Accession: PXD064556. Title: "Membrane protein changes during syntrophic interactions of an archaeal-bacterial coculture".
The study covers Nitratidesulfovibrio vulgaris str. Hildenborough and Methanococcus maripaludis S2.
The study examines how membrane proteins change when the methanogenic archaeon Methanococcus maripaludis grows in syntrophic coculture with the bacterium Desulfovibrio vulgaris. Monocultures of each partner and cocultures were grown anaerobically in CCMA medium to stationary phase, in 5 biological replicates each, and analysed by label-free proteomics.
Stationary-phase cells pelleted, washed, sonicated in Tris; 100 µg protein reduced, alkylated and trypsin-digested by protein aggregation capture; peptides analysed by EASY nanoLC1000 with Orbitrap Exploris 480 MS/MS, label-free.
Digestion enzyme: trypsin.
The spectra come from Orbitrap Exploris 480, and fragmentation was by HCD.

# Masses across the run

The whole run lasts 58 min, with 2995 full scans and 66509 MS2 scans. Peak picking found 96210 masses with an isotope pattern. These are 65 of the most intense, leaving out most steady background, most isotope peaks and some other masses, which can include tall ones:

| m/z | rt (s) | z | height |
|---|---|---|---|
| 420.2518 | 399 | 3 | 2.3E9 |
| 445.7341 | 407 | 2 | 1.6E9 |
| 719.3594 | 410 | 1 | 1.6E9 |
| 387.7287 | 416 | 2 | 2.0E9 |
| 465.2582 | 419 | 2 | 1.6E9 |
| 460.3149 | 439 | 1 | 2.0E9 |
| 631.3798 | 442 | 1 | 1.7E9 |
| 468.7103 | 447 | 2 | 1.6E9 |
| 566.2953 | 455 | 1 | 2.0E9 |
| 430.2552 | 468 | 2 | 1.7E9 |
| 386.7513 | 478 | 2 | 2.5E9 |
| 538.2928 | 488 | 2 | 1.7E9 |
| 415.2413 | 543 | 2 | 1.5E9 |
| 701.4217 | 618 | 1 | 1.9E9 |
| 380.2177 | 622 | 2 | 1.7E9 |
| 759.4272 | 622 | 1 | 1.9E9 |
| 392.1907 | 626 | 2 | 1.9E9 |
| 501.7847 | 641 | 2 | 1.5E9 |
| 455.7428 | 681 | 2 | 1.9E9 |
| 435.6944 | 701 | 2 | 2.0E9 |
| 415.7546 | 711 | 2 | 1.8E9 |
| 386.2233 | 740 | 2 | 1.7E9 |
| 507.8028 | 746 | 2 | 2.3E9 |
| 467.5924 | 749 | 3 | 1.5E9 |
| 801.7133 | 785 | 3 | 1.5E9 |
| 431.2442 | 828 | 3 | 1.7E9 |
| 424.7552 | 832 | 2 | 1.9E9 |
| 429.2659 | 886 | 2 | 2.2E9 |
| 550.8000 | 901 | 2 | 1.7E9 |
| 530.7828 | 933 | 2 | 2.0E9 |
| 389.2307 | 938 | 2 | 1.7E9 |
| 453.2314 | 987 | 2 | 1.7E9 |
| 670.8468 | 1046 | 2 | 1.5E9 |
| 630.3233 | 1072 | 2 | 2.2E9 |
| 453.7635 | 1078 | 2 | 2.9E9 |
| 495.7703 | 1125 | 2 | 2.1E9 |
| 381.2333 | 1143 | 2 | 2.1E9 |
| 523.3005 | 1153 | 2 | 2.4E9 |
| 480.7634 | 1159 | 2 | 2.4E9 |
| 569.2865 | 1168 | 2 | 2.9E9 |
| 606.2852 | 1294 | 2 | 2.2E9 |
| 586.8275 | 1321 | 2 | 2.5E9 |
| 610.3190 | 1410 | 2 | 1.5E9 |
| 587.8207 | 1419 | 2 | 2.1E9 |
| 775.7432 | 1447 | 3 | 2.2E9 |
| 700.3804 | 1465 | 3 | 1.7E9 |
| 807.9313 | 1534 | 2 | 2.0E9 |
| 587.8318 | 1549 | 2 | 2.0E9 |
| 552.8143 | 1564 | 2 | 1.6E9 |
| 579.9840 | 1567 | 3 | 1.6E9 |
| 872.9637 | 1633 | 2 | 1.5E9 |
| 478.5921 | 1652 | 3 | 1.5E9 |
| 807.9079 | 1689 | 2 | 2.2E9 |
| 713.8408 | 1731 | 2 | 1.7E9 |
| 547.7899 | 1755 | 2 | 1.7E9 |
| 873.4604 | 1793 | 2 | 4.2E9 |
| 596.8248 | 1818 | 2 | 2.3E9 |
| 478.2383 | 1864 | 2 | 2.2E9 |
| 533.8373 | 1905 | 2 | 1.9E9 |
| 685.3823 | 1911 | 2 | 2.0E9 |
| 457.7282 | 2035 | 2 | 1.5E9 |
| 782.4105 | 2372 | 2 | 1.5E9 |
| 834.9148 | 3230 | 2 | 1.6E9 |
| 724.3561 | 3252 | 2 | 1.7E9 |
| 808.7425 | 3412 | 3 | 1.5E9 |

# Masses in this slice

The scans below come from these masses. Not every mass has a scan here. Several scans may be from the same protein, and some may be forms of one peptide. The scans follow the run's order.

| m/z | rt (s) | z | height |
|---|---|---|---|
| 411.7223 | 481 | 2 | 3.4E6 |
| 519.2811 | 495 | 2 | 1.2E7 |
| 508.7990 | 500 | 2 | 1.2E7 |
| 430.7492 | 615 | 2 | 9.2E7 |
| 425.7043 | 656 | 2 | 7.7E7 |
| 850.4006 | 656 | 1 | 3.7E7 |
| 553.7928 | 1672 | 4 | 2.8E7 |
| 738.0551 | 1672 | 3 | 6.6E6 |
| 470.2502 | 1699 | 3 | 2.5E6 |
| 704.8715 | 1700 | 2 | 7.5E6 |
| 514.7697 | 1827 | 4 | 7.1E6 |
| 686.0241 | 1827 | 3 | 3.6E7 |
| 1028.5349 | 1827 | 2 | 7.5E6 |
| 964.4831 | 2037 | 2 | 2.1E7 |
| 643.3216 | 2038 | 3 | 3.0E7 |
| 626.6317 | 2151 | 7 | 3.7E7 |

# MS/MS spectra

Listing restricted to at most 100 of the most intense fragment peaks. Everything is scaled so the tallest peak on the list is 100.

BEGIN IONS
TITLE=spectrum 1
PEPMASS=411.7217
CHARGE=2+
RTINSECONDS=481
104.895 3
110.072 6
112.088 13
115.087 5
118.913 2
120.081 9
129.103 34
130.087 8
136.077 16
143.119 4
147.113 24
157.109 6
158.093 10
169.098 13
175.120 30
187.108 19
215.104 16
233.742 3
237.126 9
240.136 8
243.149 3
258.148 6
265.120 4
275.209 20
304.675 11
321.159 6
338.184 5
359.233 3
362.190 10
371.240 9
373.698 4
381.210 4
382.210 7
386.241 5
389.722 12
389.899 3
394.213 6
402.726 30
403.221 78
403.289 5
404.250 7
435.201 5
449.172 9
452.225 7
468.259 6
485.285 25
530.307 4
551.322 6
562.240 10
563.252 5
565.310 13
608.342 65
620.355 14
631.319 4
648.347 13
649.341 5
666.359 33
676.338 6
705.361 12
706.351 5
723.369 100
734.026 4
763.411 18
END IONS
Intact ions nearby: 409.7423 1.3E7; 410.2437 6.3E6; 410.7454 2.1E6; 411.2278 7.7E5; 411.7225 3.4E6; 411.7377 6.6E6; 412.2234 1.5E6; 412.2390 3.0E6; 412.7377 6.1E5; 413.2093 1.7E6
Top candidate: VDGFEKK (99%)
What each peak is: 723.369: y_6+; 608.342: y_5+; 129.103: y_1-H2O+; 147.113: y_1+; 275.209: y_2+; 187.108: a_2+; 215.104: b_2+; 705.361: y_6-H2O+; 304.675: y_5++; 362.190: y_6++; 449.172: internal-DGFE; 120.081: Imm-F; 130.087: y_1-NH3+; 404.250: y_3+; 676.338: b_6+; 551.322: y_4+; 386.241: y_3-H2O+; 706.351: y_6-NH3+

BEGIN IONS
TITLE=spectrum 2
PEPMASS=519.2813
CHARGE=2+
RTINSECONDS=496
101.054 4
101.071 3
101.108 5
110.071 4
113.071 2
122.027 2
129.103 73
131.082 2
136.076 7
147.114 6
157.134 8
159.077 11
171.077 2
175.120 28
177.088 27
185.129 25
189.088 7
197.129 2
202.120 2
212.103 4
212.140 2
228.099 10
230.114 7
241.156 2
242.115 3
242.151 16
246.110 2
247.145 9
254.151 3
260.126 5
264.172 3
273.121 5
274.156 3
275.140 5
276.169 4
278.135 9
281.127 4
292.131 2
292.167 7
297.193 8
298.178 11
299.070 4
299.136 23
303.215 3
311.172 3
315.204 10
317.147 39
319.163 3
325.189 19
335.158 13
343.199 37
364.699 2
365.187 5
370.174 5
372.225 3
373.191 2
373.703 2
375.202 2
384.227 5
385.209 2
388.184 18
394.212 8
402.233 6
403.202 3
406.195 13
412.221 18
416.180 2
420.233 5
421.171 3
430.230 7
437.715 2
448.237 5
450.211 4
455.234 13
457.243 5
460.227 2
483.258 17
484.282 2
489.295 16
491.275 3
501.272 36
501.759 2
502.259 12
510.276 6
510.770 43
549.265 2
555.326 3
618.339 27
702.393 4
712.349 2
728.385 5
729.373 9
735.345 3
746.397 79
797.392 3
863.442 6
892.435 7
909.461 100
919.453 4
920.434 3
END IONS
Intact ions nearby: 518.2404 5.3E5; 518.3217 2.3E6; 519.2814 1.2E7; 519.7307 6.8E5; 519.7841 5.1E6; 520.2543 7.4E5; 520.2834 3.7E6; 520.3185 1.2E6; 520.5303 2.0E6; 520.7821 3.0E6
Top candidate: KYQEWKR (99%)
What each peak is: 909.461: y_6+; 746.397: y_5+; 510.770: precursor-NH3++; 175.120: y_1+; 618.339: y_4+; 489.295: y_3+; 455.234: y_6++; 729.373: y_5-NH3+; 136.076: Imm-Y; 292.167: b_2+; 892.435: y_6-NH3+; 863.442: b_6+; 510.276: precursor-H2O++; 101.108: a_1+; 365.187: y_5-NH3++; 728.385: y_5-H2O+; 275.140: b_4++; 303.215: y_2+; 403.202: b_3-NH3+; 421.171: internal-YQE; 274.156: b_2-H2O+; 735.345: b_5+; 101.071: Imm-Q; 264.172: a_2+; 373.703: y_5++; 549.265: b_4+; 364.699: y_5-H2O++

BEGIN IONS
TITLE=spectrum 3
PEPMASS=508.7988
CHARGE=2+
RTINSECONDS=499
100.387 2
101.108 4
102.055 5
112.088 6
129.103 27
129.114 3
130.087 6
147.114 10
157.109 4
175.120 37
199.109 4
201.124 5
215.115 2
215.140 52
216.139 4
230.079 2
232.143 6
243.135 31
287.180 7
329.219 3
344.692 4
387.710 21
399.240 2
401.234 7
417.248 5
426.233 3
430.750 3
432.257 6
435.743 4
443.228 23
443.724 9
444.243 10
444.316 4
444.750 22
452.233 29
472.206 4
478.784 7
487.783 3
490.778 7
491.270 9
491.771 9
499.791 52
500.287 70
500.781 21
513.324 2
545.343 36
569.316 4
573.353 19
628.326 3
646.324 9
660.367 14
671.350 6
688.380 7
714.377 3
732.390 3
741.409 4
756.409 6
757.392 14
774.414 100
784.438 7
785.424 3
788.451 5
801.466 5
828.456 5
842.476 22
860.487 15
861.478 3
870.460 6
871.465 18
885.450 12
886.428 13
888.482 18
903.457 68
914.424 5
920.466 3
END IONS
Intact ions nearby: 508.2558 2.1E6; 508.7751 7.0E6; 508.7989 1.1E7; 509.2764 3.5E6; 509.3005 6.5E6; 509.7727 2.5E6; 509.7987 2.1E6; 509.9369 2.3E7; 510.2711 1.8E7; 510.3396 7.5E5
Top candidate: KSLDEIRR (98%)
What each peak is: 500.287: precursor-NH3++; 499.791: precursor-H2O++; 175.120: y_1+; 444.750: y_7++; 842.476: b_7+; 573.353: y_4+; 888.482: y_7+; 871.465: y_7-NH3+; 444.243: b_4+; 688.380: y_5+; 287.180: y_4++; 784.438: y_6-NH3+; 401.234: y_6++; 671.350: y_5-NH3+; 112.088: Imm-R-NH3; 102.055: Imm-E; 801.466: y_6+; 435.743: y_7-H2O++; 157.109: y_1-H2O+; 199.109: b_2-NH3+; 101.108: a_1+; 344.692: y_5++; 426.233: b_4-H2O+; 129.114: Imm-R; 329.219: b_3+; 399.240: internal-EIR
Probable co-eluting peptide: IENDLREK, charge 2, m/z 508.78; its peaks: 147.114: y_1+; 243.135: b_2+; 432.257: y_3+; 472.206: b_4+; 545.343: y_4+; 660.367: y_5+; 774.414: y_6+; 903.457: y_7+

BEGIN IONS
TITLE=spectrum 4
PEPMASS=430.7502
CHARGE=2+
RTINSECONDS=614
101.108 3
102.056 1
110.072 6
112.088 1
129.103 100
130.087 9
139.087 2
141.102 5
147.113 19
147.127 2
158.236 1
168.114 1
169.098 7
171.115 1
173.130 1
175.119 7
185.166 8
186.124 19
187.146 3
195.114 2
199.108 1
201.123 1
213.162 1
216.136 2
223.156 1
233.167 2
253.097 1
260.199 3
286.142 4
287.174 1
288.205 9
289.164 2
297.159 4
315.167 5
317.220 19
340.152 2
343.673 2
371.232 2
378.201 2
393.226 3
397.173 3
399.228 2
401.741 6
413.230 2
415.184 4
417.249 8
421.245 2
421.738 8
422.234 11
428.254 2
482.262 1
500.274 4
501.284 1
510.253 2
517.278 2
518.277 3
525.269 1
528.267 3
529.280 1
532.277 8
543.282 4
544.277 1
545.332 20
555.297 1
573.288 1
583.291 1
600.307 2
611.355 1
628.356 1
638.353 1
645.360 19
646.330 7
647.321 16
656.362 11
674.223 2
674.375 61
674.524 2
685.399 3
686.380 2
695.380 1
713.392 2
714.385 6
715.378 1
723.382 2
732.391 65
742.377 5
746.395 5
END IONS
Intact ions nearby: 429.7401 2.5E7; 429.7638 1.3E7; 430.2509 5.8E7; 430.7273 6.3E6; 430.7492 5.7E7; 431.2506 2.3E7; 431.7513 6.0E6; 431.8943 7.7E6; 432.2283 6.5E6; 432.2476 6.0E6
Against scan 3, the neutral mass is about 156.10 Da lighter. The peaks in common include scan 3's y_1+. Shifted by that mass: scan 3's b_7+ to 686.380 (b_6+ here), y_4+ to 417.249 (y_3+ here), y_5+ to 532.277 (y_4+ here), y_6+ to 645.360 (y_5+ here), y_7+ to 732.391 (y_6+ here).
Top candidate: KSLDEIR (98%)
What each peak is: 732.391: y_6+; 645.360: y_5+; 422.234: precursor-NH3++; 288.205: y_2+; 532.277: y_4+; 417.249: y_3+; 421.738: precursor-H2O++; 175.119: y_1+; 714.385: y_6-H2O+; 101.108: a_1+; 686.380: b_6+; 216.136: b_2+; 102.056: Imm-E; 573.288: b_5+; 112.088: Imm-R-NH3; 199.108: b_2-NH3+

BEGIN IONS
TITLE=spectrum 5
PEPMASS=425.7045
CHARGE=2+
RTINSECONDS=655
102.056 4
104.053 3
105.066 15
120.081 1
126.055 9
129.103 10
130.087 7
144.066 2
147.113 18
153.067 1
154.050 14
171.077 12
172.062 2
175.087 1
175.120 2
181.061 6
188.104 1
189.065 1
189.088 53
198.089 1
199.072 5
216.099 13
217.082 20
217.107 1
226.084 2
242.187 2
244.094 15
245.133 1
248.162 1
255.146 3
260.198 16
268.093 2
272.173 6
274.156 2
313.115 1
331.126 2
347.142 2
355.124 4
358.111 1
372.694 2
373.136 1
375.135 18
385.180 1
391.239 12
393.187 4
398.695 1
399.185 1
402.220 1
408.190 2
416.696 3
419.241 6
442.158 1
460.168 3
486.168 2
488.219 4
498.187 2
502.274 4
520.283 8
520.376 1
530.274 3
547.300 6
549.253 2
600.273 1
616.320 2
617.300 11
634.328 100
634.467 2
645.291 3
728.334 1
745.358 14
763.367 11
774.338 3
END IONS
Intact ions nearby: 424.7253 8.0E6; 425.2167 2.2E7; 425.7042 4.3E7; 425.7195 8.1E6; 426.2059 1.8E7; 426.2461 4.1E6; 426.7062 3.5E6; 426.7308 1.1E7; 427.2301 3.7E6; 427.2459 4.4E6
Top candidate: SENEMLK (99%)
What each peak is: 634.328: y_5+; 189.088: a_2+; 217.082: b_2+; 147.113: y_1+; 375.135: internal-NEM; 260.198: y_2+; 244.094: internal-EN; 745.358: y_6-H2O+; 216.099: internal-EN-CO; 391.239: y_3+; 763.367: y_6+; 617.300: y_5-NH3+; 129.103: y_1-H2O+; 520.283: y_4+; 130.087: y_1-NH3+; 199.072: b_2-H2O+; 502.274: y_4-H2O+; 355.124: internal-ENE-H2O; 102.056: Imm-E; 488.219: internal-NEML; 416.696: precursor-H2O++; 104.053: Imm-M; 460.168: b_4+; 226.084: internal-EN-H2O; 331.126: b_3+; 242.187: y_2-H2O+; 616.320: y_5-H2O+; 245.133: internal-ML; 442.158: b_4-H2O+; 373.136: internal-ENE; 313.115: b_3-H2O+

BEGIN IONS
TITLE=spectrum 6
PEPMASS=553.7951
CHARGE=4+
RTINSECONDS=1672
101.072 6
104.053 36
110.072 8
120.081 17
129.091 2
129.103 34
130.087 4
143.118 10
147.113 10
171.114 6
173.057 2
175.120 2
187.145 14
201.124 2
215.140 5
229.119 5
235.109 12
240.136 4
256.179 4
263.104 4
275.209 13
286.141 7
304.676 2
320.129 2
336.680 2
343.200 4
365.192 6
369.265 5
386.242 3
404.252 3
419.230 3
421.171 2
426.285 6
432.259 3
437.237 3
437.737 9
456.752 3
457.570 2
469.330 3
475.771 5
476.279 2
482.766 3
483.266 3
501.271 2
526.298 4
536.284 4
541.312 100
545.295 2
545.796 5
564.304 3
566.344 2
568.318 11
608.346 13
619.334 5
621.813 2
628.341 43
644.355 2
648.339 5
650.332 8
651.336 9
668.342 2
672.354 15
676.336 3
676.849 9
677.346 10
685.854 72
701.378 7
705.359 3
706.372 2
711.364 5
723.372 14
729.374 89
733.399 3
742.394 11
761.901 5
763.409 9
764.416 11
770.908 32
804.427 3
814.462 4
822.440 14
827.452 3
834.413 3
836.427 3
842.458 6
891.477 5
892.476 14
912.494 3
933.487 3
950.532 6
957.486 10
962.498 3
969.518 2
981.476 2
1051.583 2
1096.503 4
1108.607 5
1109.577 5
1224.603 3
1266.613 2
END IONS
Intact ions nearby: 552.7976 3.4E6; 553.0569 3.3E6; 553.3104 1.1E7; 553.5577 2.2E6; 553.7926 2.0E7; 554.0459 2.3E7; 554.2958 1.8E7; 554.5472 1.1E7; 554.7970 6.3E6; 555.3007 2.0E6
Against scan 1, the neutral mass is about 1389.72 Da heavier. The peaks in common include that scan's y_1+, y_2+, y_3+, y_5+, y_5++ and y_6+.
Top candidate: RVLGDMGLDFGTKVDGFEKK (99%)
What each peak is: 541.312: b_5+; 729.374: b_7+; 685.854: y_12++; 628.341: y_11++; 104.053: Imm-M; 129.103: y_1-H2O+; 770.908: y_14++; 120.081: Imm-F; 672.354: b_6+; 822.440: y_7+; 723.372: y_6+; 275.209: y_2+; 608.346: y_5+; 235.109: internal-DF-CO; 742.394: y_13++; 957.486: b_9+; 143.118: internal-LG-CO; 677.346: y_12-NH3++; 147.113: y_1+; 676.849: y_12-H2O++; 286.141: internal-LGD; 701.378: a_7+; 842.458: b_8+; 426.285: b_4+; 365.192: b_7++; 950.532: y_8+; 171.114: internal-LG; 1108.607: y_10+; 761.901: y_14-H2O++; 711.364: b_7-H2O+; 619.334: y_11-H2O++; 369.265: b_3+; 229.119: internal-LD; 475.771: y_8++; 545.796: y_10-H2O++; 130.087: y_1-NH3+; 814.462: a_8+; 526.298: y_9++; 343.200: internal-KVD; 263.104: internal-DF; 256.179: b_2+; 386.242: y_3-H2O+; 419.230: y_11+++; 404.252: y_3+; 705.359: y_6-H2O+; 836.427: y_15++; 804.427: y_7-H2O+; 304.676: y_5++; 644.355: a_6+; 336.680: b_6++; 421.171: internal-DFGT; 457.570: y_12+++; 201.124: internal-LD-CO; 1051.583: y_9+; 173.057: internal-GD

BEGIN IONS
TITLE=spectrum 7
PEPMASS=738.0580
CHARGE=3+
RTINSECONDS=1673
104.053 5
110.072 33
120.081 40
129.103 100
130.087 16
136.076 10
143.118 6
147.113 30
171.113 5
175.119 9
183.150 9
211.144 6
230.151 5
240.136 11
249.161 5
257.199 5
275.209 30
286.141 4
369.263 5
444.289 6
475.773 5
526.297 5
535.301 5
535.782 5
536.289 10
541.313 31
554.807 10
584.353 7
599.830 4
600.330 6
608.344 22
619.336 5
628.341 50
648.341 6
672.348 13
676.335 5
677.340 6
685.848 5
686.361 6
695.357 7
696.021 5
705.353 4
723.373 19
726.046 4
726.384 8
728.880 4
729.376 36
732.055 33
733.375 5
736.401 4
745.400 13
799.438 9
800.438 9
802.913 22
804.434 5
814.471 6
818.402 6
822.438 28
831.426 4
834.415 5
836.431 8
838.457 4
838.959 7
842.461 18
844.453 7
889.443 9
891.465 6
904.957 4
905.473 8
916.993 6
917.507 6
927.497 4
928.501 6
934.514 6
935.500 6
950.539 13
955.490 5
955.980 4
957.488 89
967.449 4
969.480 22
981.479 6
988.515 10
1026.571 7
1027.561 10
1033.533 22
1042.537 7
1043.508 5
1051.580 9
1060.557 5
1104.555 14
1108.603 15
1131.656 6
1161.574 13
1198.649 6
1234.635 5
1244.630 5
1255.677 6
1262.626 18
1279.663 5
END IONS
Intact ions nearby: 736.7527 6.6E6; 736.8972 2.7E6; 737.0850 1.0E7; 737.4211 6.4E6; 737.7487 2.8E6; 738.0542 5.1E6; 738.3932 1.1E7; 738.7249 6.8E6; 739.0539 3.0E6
Same neutral mass as scan 6, at another charge and at about the same time. Shared peaks include that scan's y_8+, y_8++, y_9+, y_9++, y_10+, y_11++, y_12++ and y_15++.
Top candidate: RVLGDMGLDFGTKVDGFEKK (99%)
What each peak is: 129.103: y_1-H2O+; 957.488: b_9+; 628.341: y_11++; 120.081: Imm-F; 729.376: b_7+; 732.055: precursor-H2O+++; 541.313: b_5+; 147.113: y_1+; 275.209: y_2+; 822.438: y_7+; 802.913: b_15++; 1033.533: b_19++; 969.480: b_18++; 608.344: y_5+; 723.373: y_6+; 1262.626: b_12+; 842.461: b_8+; 130.087: y_1-NH3+; 1108.603: y_10+; 1104.555: b_10+; 745.400: b_14++; 1161.574: b_11+; 950.539: y_8+; 672.348: b_6+; 554.807: y_10++; 1051.580: y_9+; 836.431: y_15++; 143.118: internal-LG-CO; 1255.677: y_11+; 677.340: y_12-NH3++; 804.434: y_7-H2O+; 619.336: y_11-H2O++; 230.151: internal-TK; 369.263: b_3+; 475.773: y_8++; 104.053: Imm-M; 1234.635: a_12+; 171.113: internal-LG; 257.199: y_2-H2O+; 685.848: y_12++; 526.297: y_9++; 705.353: y_6-H2O+; 736.401: b_14-H2O++; 831.426: b_16++; 904.957: b_17++; 286.141: internal-LGD

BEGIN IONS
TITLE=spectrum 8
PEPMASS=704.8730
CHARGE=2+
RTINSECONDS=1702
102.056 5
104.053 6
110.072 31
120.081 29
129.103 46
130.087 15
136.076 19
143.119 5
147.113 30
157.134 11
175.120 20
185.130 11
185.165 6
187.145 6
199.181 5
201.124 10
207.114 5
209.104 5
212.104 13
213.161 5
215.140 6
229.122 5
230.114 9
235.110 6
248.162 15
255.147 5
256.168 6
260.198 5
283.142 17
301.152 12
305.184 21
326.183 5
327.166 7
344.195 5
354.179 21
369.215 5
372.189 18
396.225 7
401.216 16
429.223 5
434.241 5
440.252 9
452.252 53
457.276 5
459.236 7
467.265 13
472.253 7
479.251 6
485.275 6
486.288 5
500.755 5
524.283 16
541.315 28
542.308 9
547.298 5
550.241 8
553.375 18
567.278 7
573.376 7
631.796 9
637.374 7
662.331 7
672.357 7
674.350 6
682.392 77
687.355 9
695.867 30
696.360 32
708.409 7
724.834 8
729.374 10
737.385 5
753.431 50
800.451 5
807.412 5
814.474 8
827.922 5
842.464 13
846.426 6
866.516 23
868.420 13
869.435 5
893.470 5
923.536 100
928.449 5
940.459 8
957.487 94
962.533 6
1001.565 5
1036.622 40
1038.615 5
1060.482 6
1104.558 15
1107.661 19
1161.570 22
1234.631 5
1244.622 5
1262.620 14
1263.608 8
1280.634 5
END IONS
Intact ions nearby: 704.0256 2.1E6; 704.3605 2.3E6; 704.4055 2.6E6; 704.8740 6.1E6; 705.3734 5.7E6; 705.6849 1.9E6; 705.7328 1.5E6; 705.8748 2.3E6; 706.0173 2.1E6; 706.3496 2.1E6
Compared with scan 6, this peptide measures about 803.42 Da lighter. Recurring here: that scan's b_5+, b_6+, b_7+, b_8+, b_9+ and y_1+. Shifted by that mass: scan 6's y_9+ to 248.162 (y_2+ here), y_10+ to 305.184 (y_3+ here).
Top candidate: RVLGDMGLDFGTK (99%)
What each peak is: 957.487: b_9+; 452.252: y_4+; 129.103: y_1-H2O+; 696.360: precursor-NH3++; 695.867: precursor-H2O++; 147.113: y_1+; 120.081: Imm-F; 541.315: b_5+; 1161.570: b_11+; 305.184: y_3+; 524.283: b_5-NH3+; 248.162: y_2+; 1104.558: b_10+; 130.087: y_1-NH3+; 1262.620: b_12+; 868.420: y_8+; 842.464: b_8+; 729.374: b_7+; 940.459: b_9-NH3+; 672.357: b_6+; 567.278: y_5+; 104.053: Imm-M; 479.251: b_9++; 1234.631: y_12-H2O+; 434.241: y_4-H2O+; 1244.622: b_12-H2O+; 737.385: y_7+
Probable co-eluting peptide: AGTAALGLAPLAPER, charge 2, m/z 704.41; its peaks: 175.120: y_1+; 230.114: b_3+; 301.152: b_4+; 372.189: b_5+; 401.216: y_3+; 472.253: y_4+; 485.275: b_6+; 682.392: y_6+; 753.431: y_7+; 866.516: y_8+; 923.536: y_9+; 1036.622: y_10+; 1107.661: y_11+

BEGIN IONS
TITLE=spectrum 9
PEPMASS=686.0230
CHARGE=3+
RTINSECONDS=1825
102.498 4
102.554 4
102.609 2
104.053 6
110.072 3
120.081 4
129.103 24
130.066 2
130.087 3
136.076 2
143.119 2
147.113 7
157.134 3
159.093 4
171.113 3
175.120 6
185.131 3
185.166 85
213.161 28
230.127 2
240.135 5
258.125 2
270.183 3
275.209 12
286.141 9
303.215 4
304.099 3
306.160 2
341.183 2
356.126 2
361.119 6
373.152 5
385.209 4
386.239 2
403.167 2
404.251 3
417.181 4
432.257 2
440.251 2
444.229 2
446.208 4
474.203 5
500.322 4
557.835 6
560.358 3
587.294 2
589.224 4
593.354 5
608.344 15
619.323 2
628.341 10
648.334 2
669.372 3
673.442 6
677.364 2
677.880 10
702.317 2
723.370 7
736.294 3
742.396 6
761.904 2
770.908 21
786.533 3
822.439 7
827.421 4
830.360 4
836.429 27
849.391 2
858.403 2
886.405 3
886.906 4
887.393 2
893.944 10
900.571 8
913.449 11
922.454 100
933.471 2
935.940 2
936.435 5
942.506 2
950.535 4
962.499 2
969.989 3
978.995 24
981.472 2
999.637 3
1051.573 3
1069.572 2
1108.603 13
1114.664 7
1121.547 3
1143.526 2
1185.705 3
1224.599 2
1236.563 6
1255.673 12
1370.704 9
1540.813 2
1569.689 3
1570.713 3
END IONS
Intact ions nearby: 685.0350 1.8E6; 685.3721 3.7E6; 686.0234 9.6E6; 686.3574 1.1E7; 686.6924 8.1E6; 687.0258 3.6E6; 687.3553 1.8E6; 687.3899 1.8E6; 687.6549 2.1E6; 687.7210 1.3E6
Compared with scan 6, the neutral mass is about 156.10 Da lighter. The peaks in common include scan 6's y_7+, y_8+, y_9+, y_10+, y_11++, y_13++, y_14++ and y_15++. Moved by the same mass: that scan's b_3+ to 213.161 (b_2+ here), b_4+ to 270.183 (b_3+ here), b_5+ to 385.209 (b_4+ here).
Top candidate: VLGDMGLDFGTKVDGFEKK (99%)
What each peak is: 922.454: y_17++; 185.166: a_2+; 213.161: b_2+; 836.429: y_15++; 978.995: y_18++; 129.103: y_1-H2O+; 770.908: y_14++; 608.344: y_5+; 1108.603: y_10+; 275.209: y_2+; 1255.673: y_11+; 913.449: y_17-H2O++; 893.944: y_16++; 628.341: y_11++; 1370.704: y_12+; 286.141: internal-LGD; 147.113: y_1+; 723.370: y_6+; 822.439: y_7+; 361.119: internal-GDMG; 104.053: Imm-M; 742.396: y_13++; 417.181: internal-LGDM; 950.535: y_8+; 120.081: Imm-F; 385.209: b_4+; 827.421: y_15-H2O++; 1051.573: y_9+; 171.113: internal-LG; 270.183: b_3+; 404.251: y_3+; 969.989: y_18-H2O++; 304.099: internal-GDM; 130.087: y_1-NH3+; 761.904: y_14-H2O++; 143.119: internal-LG-CO; 1540.813: y_14+; 386.239: y_3-H2O+

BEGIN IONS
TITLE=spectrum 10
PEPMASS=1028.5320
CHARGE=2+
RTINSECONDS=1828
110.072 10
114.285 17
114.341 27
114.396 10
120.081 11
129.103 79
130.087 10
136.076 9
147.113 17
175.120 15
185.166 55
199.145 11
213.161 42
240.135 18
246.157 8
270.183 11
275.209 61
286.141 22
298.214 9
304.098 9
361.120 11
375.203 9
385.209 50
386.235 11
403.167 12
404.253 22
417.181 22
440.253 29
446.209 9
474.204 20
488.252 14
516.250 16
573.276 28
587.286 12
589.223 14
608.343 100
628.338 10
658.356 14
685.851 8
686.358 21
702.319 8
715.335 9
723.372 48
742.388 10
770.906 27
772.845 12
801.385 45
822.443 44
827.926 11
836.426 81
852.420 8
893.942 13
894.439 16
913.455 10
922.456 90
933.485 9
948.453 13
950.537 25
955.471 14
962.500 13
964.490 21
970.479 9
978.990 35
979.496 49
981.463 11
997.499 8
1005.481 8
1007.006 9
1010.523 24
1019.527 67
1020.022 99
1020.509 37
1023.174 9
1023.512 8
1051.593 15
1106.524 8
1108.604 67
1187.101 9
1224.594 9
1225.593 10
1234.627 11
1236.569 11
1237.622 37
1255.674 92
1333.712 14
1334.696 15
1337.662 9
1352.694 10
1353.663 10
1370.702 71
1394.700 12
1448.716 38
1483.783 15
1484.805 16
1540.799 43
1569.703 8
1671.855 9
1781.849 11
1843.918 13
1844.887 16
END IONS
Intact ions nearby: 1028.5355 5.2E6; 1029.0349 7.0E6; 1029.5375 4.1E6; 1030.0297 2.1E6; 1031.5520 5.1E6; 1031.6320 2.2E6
Same neutral mass as scan 9, at another charge and at about the same time. Recurring here: that scan's y_12+, y_13++, y_14+, y_14++, y_15++, y_16++, y_17++ and y_18++.
Top candidate: VLGDMGLDFGTKVDGFEKK (99%)
What each peak is: 608.343: y_5+; 1020.022: precursor-NH3++; 1255.674: y_11+; 922.456: y_17++; 836.426: y_15++; 129.103: y_1-H2O+; 1370.702: y_12+; 1019.527: precursor-H2O++; 1108.604: y_10+; 275.209: y_2+; 185.166: a_2+; 385.209: b_4+; 979.496: y_18++ isotope; 723.372: y_6+; 801.385: b_8+; 822.443: y_7+; 1540.799: y_14+; 213.161: b_2+; 1448.716: b_14+; 978.990: y_18++; 573.276: b_6+; 770.906: y_14++; 950.537: y_8+; 404.253: y_3+; 417.181: internal-LGDM; 286.141: internal-LGD; 686.358: b_7+; 147.113: y_1+; 894.439: y_16++ isotope; 516.250: b_5+; 1483.783: y_13+; 1051.593: y_9+; 955.471: b_18++; 948.453: b_9+; 893.942: y_16++; 1843.918: y_17+; 1781.849: b_17+; 827.926: y_15-NH3++; 1234.627: b_12+; 270.183: b_3+; 120.081: Imm-F; 361.120: internal-GDMG; 913.455: y_17-H2O++; 1352.694: y_12-H2O+; 628.338: y_11++; 742.388: y_13++; 130.087: y_1-NH3+; 1353.663: y_12-NH3+; 1671.855: y_15+; 304.098: internal-GDM; 970.479: y_18-NH3++; 685.851: y_12++; 1005.481: b_10+; 1106.524: b_11+

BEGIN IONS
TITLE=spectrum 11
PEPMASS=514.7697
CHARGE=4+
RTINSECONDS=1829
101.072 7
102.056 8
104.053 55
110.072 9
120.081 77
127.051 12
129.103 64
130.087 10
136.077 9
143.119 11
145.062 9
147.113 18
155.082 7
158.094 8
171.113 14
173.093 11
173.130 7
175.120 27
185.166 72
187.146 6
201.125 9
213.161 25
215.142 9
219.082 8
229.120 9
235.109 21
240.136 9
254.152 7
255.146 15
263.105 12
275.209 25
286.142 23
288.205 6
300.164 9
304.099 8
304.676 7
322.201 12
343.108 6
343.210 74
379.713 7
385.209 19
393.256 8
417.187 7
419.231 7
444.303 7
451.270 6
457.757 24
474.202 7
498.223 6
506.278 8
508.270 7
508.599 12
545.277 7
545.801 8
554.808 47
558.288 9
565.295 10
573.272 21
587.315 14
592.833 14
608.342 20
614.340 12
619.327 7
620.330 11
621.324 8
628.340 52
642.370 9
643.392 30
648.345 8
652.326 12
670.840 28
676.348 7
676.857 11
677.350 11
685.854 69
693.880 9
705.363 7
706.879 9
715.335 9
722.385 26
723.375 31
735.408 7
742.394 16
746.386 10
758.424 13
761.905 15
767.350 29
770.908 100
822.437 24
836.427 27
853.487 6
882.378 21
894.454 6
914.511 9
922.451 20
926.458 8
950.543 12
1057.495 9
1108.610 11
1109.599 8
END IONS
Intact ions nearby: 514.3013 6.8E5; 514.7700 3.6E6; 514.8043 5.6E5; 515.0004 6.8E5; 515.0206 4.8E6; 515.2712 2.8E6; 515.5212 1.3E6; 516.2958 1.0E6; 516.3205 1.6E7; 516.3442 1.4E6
The same neutral mass as scan 10, at another charge and at about the same time. Shared peaks include scan 10's y_8+, y_10+, y_11++, y_12++, y_13++, y_14++, y_15++ and y_17++.
Top candidate: VLGDMGLDFGTKVDGFEKK (99%)
What each peak is: 770.908: y_14++; 120.081: Imm-F; 185.166: a_2+; 685.854: y_12++; 129.103: y_1-H2O+; 104.053: Imm-M; 628.340: y_11++; 554.808: y_10++; 723.375: y_6+; 836.427: y_15++; 213.161: b_2+; 275.209: y_2+; 822.437: y_7+; 286.142: internal-LGD; 573.272: b_6+; 608.342: y_5+; 922.451: y_17++; 385.209: b_4+; 147.113: y_1+; 742.394: y_13++; 761.905: y_14-H2O++; 171.113: internal-LG; 950.543: y_8+; 1108.610: y_10+; 143.119: internal-LG-CO; 130.087: y_1-NH3+; 201.125: internal-LD-CO; 229.120: internal-LD; 304.099: internal-GDM; 545.801: y_10-H2O++; 102.056: Imm-E; 419.231: y_11+++; 545.277: a_6+; 705.363: y_6-H2O+; 304.676: y_5++
Probable co-eluting peptide: FDDSGFWR, charge 2, m/z 515.23; its peaks: 175.120: y_1+; 263.105: b_2+; 508.270: y_3+; 652.326: y_5+; 767.350: y_6+; 882.378: y_7+

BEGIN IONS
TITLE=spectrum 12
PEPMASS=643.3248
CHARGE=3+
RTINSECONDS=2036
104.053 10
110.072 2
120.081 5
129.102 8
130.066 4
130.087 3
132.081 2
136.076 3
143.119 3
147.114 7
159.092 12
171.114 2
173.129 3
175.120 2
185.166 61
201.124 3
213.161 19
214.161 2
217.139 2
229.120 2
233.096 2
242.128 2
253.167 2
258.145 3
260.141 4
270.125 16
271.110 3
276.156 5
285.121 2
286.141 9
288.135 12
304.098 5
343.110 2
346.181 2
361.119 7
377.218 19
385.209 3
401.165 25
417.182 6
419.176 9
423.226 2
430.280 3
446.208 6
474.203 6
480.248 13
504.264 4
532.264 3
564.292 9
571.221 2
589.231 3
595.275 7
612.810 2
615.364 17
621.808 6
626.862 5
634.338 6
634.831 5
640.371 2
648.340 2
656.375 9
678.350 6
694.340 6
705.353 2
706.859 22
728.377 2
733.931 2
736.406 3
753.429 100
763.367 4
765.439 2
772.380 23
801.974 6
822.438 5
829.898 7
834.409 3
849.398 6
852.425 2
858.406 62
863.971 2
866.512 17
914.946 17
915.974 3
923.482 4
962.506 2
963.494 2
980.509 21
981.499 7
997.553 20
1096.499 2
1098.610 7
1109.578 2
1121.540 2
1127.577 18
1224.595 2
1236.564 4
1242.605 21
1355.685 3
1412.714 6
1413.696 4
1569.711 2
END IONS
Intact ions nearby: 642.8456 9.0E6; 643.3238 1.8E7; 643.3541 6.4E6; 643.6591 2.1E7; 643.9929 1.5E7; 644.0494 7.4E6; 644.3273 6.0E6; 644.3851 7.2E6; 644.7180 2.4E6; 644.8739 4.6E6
Against scan 9, this peptide measures about 128.09 Da lighter. The peaks in common include that scan's b_2+, b_4+ and y_1+. Moved by the same mass: that scan's y_3+ to 276.156 (y_2+ here), y_5+ to 480.248 (y_4+ here), y_6+ to 595.275 (y_5+ here), y_7+ to 694.340 (y_6+ here), y_8+ to 822.438 (y_7+ here).
Top candidate: VLGDMGLDFGTKVDGFEK (99%)
What each peak is: 858.406: y_16++; 185.166: a_2+; 772.380: y_14++; 706.859: y_13++; 1242.605: y_11+; 980.509: y_9+; 213.161: b_2+; 1127.577: y_10+; 914.946: y_17++; 480.248: y_4+; 104.053: Imm-M; 564.292: y_10++; 286.141: internal-LGD; 129.102: y_1-H2O+; 595.275: y_5+; 147.114: y_1+; 361.119: internal-GDMG; 829.898: y_15++; 694.340: y_6+; 849.398: y_16-H2O++; 621.808: y_11++; 1412.714: y_13+; 417.182: internal-LGDM; 678.350: y_12++; 822.438: y_7+; 120.081: Imm-F; 276.156: y_2+; 304.098: internal-GDM; 923.482: y_8+; 763.367: y_14-H2O++; 258.145: y_2-H2O+; 201.124: internal-LD-CO; 130.087: y_1-NH3+; 385.209: b_4+; 1355.685: y_12+; 143.119: internal-LG-CO; 423.226: y_3+; 962.506: y_9-H2O+; 171.114: internal-LG; 214.161: b_2+ isotope; 1224.595: y_11-H2O+; 229.120: internal-LD
Probable co-eluting peptide: WTMLPPEAALR, charge 2, m/z 642.85; its peaks: 175.120: y_1+; 288.135: b_2+; 419.176: b_3+; 430.280: y_4+; 532.264: b_4+; 656.375: y_6+; 753.429: y_7+; 866.512: y_8+; 997.553: y_9+

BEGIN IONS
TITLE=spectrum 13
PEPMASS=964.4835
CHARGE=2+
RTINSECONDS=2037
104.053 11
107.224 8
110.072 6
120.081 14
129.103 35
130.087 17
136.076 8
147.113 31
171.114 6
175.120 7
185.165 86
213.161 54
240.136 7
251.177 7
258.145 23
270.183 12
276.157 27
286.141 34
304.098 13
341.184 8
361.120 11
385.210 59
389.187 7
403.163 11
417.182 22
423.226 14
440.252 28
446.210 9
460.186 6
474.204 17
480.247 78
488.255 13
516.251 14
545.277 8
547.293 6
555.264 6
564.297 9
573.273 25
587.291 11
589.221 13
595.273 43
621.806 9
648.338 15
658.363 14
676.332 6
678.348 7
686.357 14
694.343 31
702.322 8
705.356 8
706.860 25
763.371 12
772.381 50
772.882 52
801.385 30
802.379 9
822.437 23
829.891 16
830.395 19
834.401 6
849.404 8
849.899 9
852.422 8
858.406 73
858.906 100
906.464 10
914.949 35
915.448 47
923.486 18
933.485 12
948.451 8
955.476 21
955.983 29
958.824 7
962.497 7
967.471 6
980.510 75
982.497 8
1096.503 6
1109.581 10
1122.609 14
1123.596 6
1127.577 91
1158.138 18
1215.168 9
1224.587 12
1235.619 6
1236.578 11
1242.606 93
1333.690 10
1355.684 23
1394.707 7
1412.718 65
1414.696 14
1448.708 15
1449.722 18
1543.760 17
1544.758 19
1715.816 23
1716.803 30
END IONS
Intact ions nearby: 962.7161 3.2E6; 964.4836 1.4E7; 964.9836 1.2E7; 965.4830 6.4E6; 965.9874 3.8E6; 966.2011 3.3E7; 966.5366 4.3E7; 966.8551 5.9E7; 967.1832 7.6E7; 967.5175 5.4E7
Same neutral mass as scan 12, in a different charge state and at about the same time. Shared peaks include that scan's y_12+, y_12++, y_13+, y_13++, y_14++, y_15++, y_16++ and y_17++.
Top candidate: VLGDMGLDFGTKVDGFEK (99%)
What each peak is: 858.906: y_16++ isotope; 1242.606: y_11+; 1127.577: y_10+; 185.165: a_2+; 480.247: y_4+; 980.510: y_9+; 858.406: y_16++; 1412.718: y_13+; 385.210: b_4+; 213.161: b_2+; 772.882: y_14++ isotope; 772.381: y_14++; 915.448: y_17++ isotope; 595.273: y_5+; 129.103: y_1-H2O+; 914.949: y_17++; 286.141: internal-LGD; 147.113: y_1+; 694.343: y_6+; 801.385: b_8+; 955.983: precursor-H2O++ isotope; 276.157: y_2+; 706.860: y_13++; 573.273: b_6+; 822.437: y_7+; 1715.816: y_16+; 1355.684: y_12+; 258.145: y_2-H2O+; 417.182: internal-LGDM; 955.476: precursor-H2O++; 1544.758: y_14+ isotope; 830.395: y_15++ isotope; 923.486: y_8+; 1449.722: b_14+ isotope; 130.087: y_1-NH3+; 1543.760: y_14+; 829.891: y_15++; 1448.708: b_14+; 120.081: Imm-F; 686.357: b_7+; 516.251: b_5+; 658.363: a_7+; 423.226: y_3+; 304.098: internal-GDM; 488.255: a_5+; 270.183: b_3+; 1224.587: y_11-H2O+; 763.371: y_14-H2O++; 361.120: internal-GDMG; 104.053: Imm-M; 906.464: y_8-NH3+; 1333.690: b_13+; 849.899: y_16-NH3++; 564.297: y_10++; 621.806: y_11++; 545.277: a_6+; 948.451: b_9+; 849.404: y_16-H2O++; 678.348: y_12++; 1394.707: y_13-H2O+; 962.497: y_9-H2O+; 676.332: y_6-H2O+; 171.114: internal-LG; 555.264: b_6-H2O+

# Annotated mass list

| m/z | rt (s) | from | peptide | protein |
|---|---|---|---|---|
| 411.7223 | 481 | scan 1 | VDGFEKK | rpoA |
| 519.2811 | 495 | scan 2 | KYQEWKR | rpoA |
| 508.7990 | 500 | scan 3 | KSLDEIRR | rpoA |
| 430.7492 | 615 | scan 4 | KSLDEIR | rpoA |
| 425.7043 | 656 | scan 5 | SENEMLK | rpoA |
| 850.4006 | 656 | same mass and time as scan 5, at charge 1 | SENEMLK | rpoA |
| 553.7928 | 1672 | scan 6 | RVLGDMGLDFGTKVDGFEKK | rpoA |
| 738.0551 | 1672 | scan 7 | RVLGDMGLDFGTKVDGFEKK | rpoA |
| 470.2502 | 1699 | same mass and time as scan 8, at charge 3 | RVLGDMGLDFGTK | rpoA |
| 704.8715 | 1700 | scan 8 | RVLGDMGLDFGTK | rpoA |
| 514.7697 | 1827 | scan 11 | VLGDMGLDFGTKVDGFEKK | rpoA |
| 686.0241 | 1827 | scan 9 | VLGDMGLDFGTKVDGFEKK | rpoA |
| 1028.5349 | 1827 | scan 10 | VLGDMGLDFGTKVDGFEKK | rpoA |
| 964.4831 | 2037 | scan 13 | VLGDMGLDFGTKVDGFEK | rpoA |
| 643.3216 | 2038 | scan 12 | VLGDMGLDFGTKVDGFEK | rpoA |
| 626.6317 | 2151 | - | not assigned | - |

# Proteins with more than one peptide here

- Scans 1, 2, 3, 4, 5, 6, 7, 8, 9, 10, 11, 12 and 13: 9 peptides of DNA-directed RNA polymerase subunit alpha (rpoA, Q72CF4, Nitratidesulfovibrio vulgaris). These scans cover residues 296-302 and 309-341 of its 347 residues.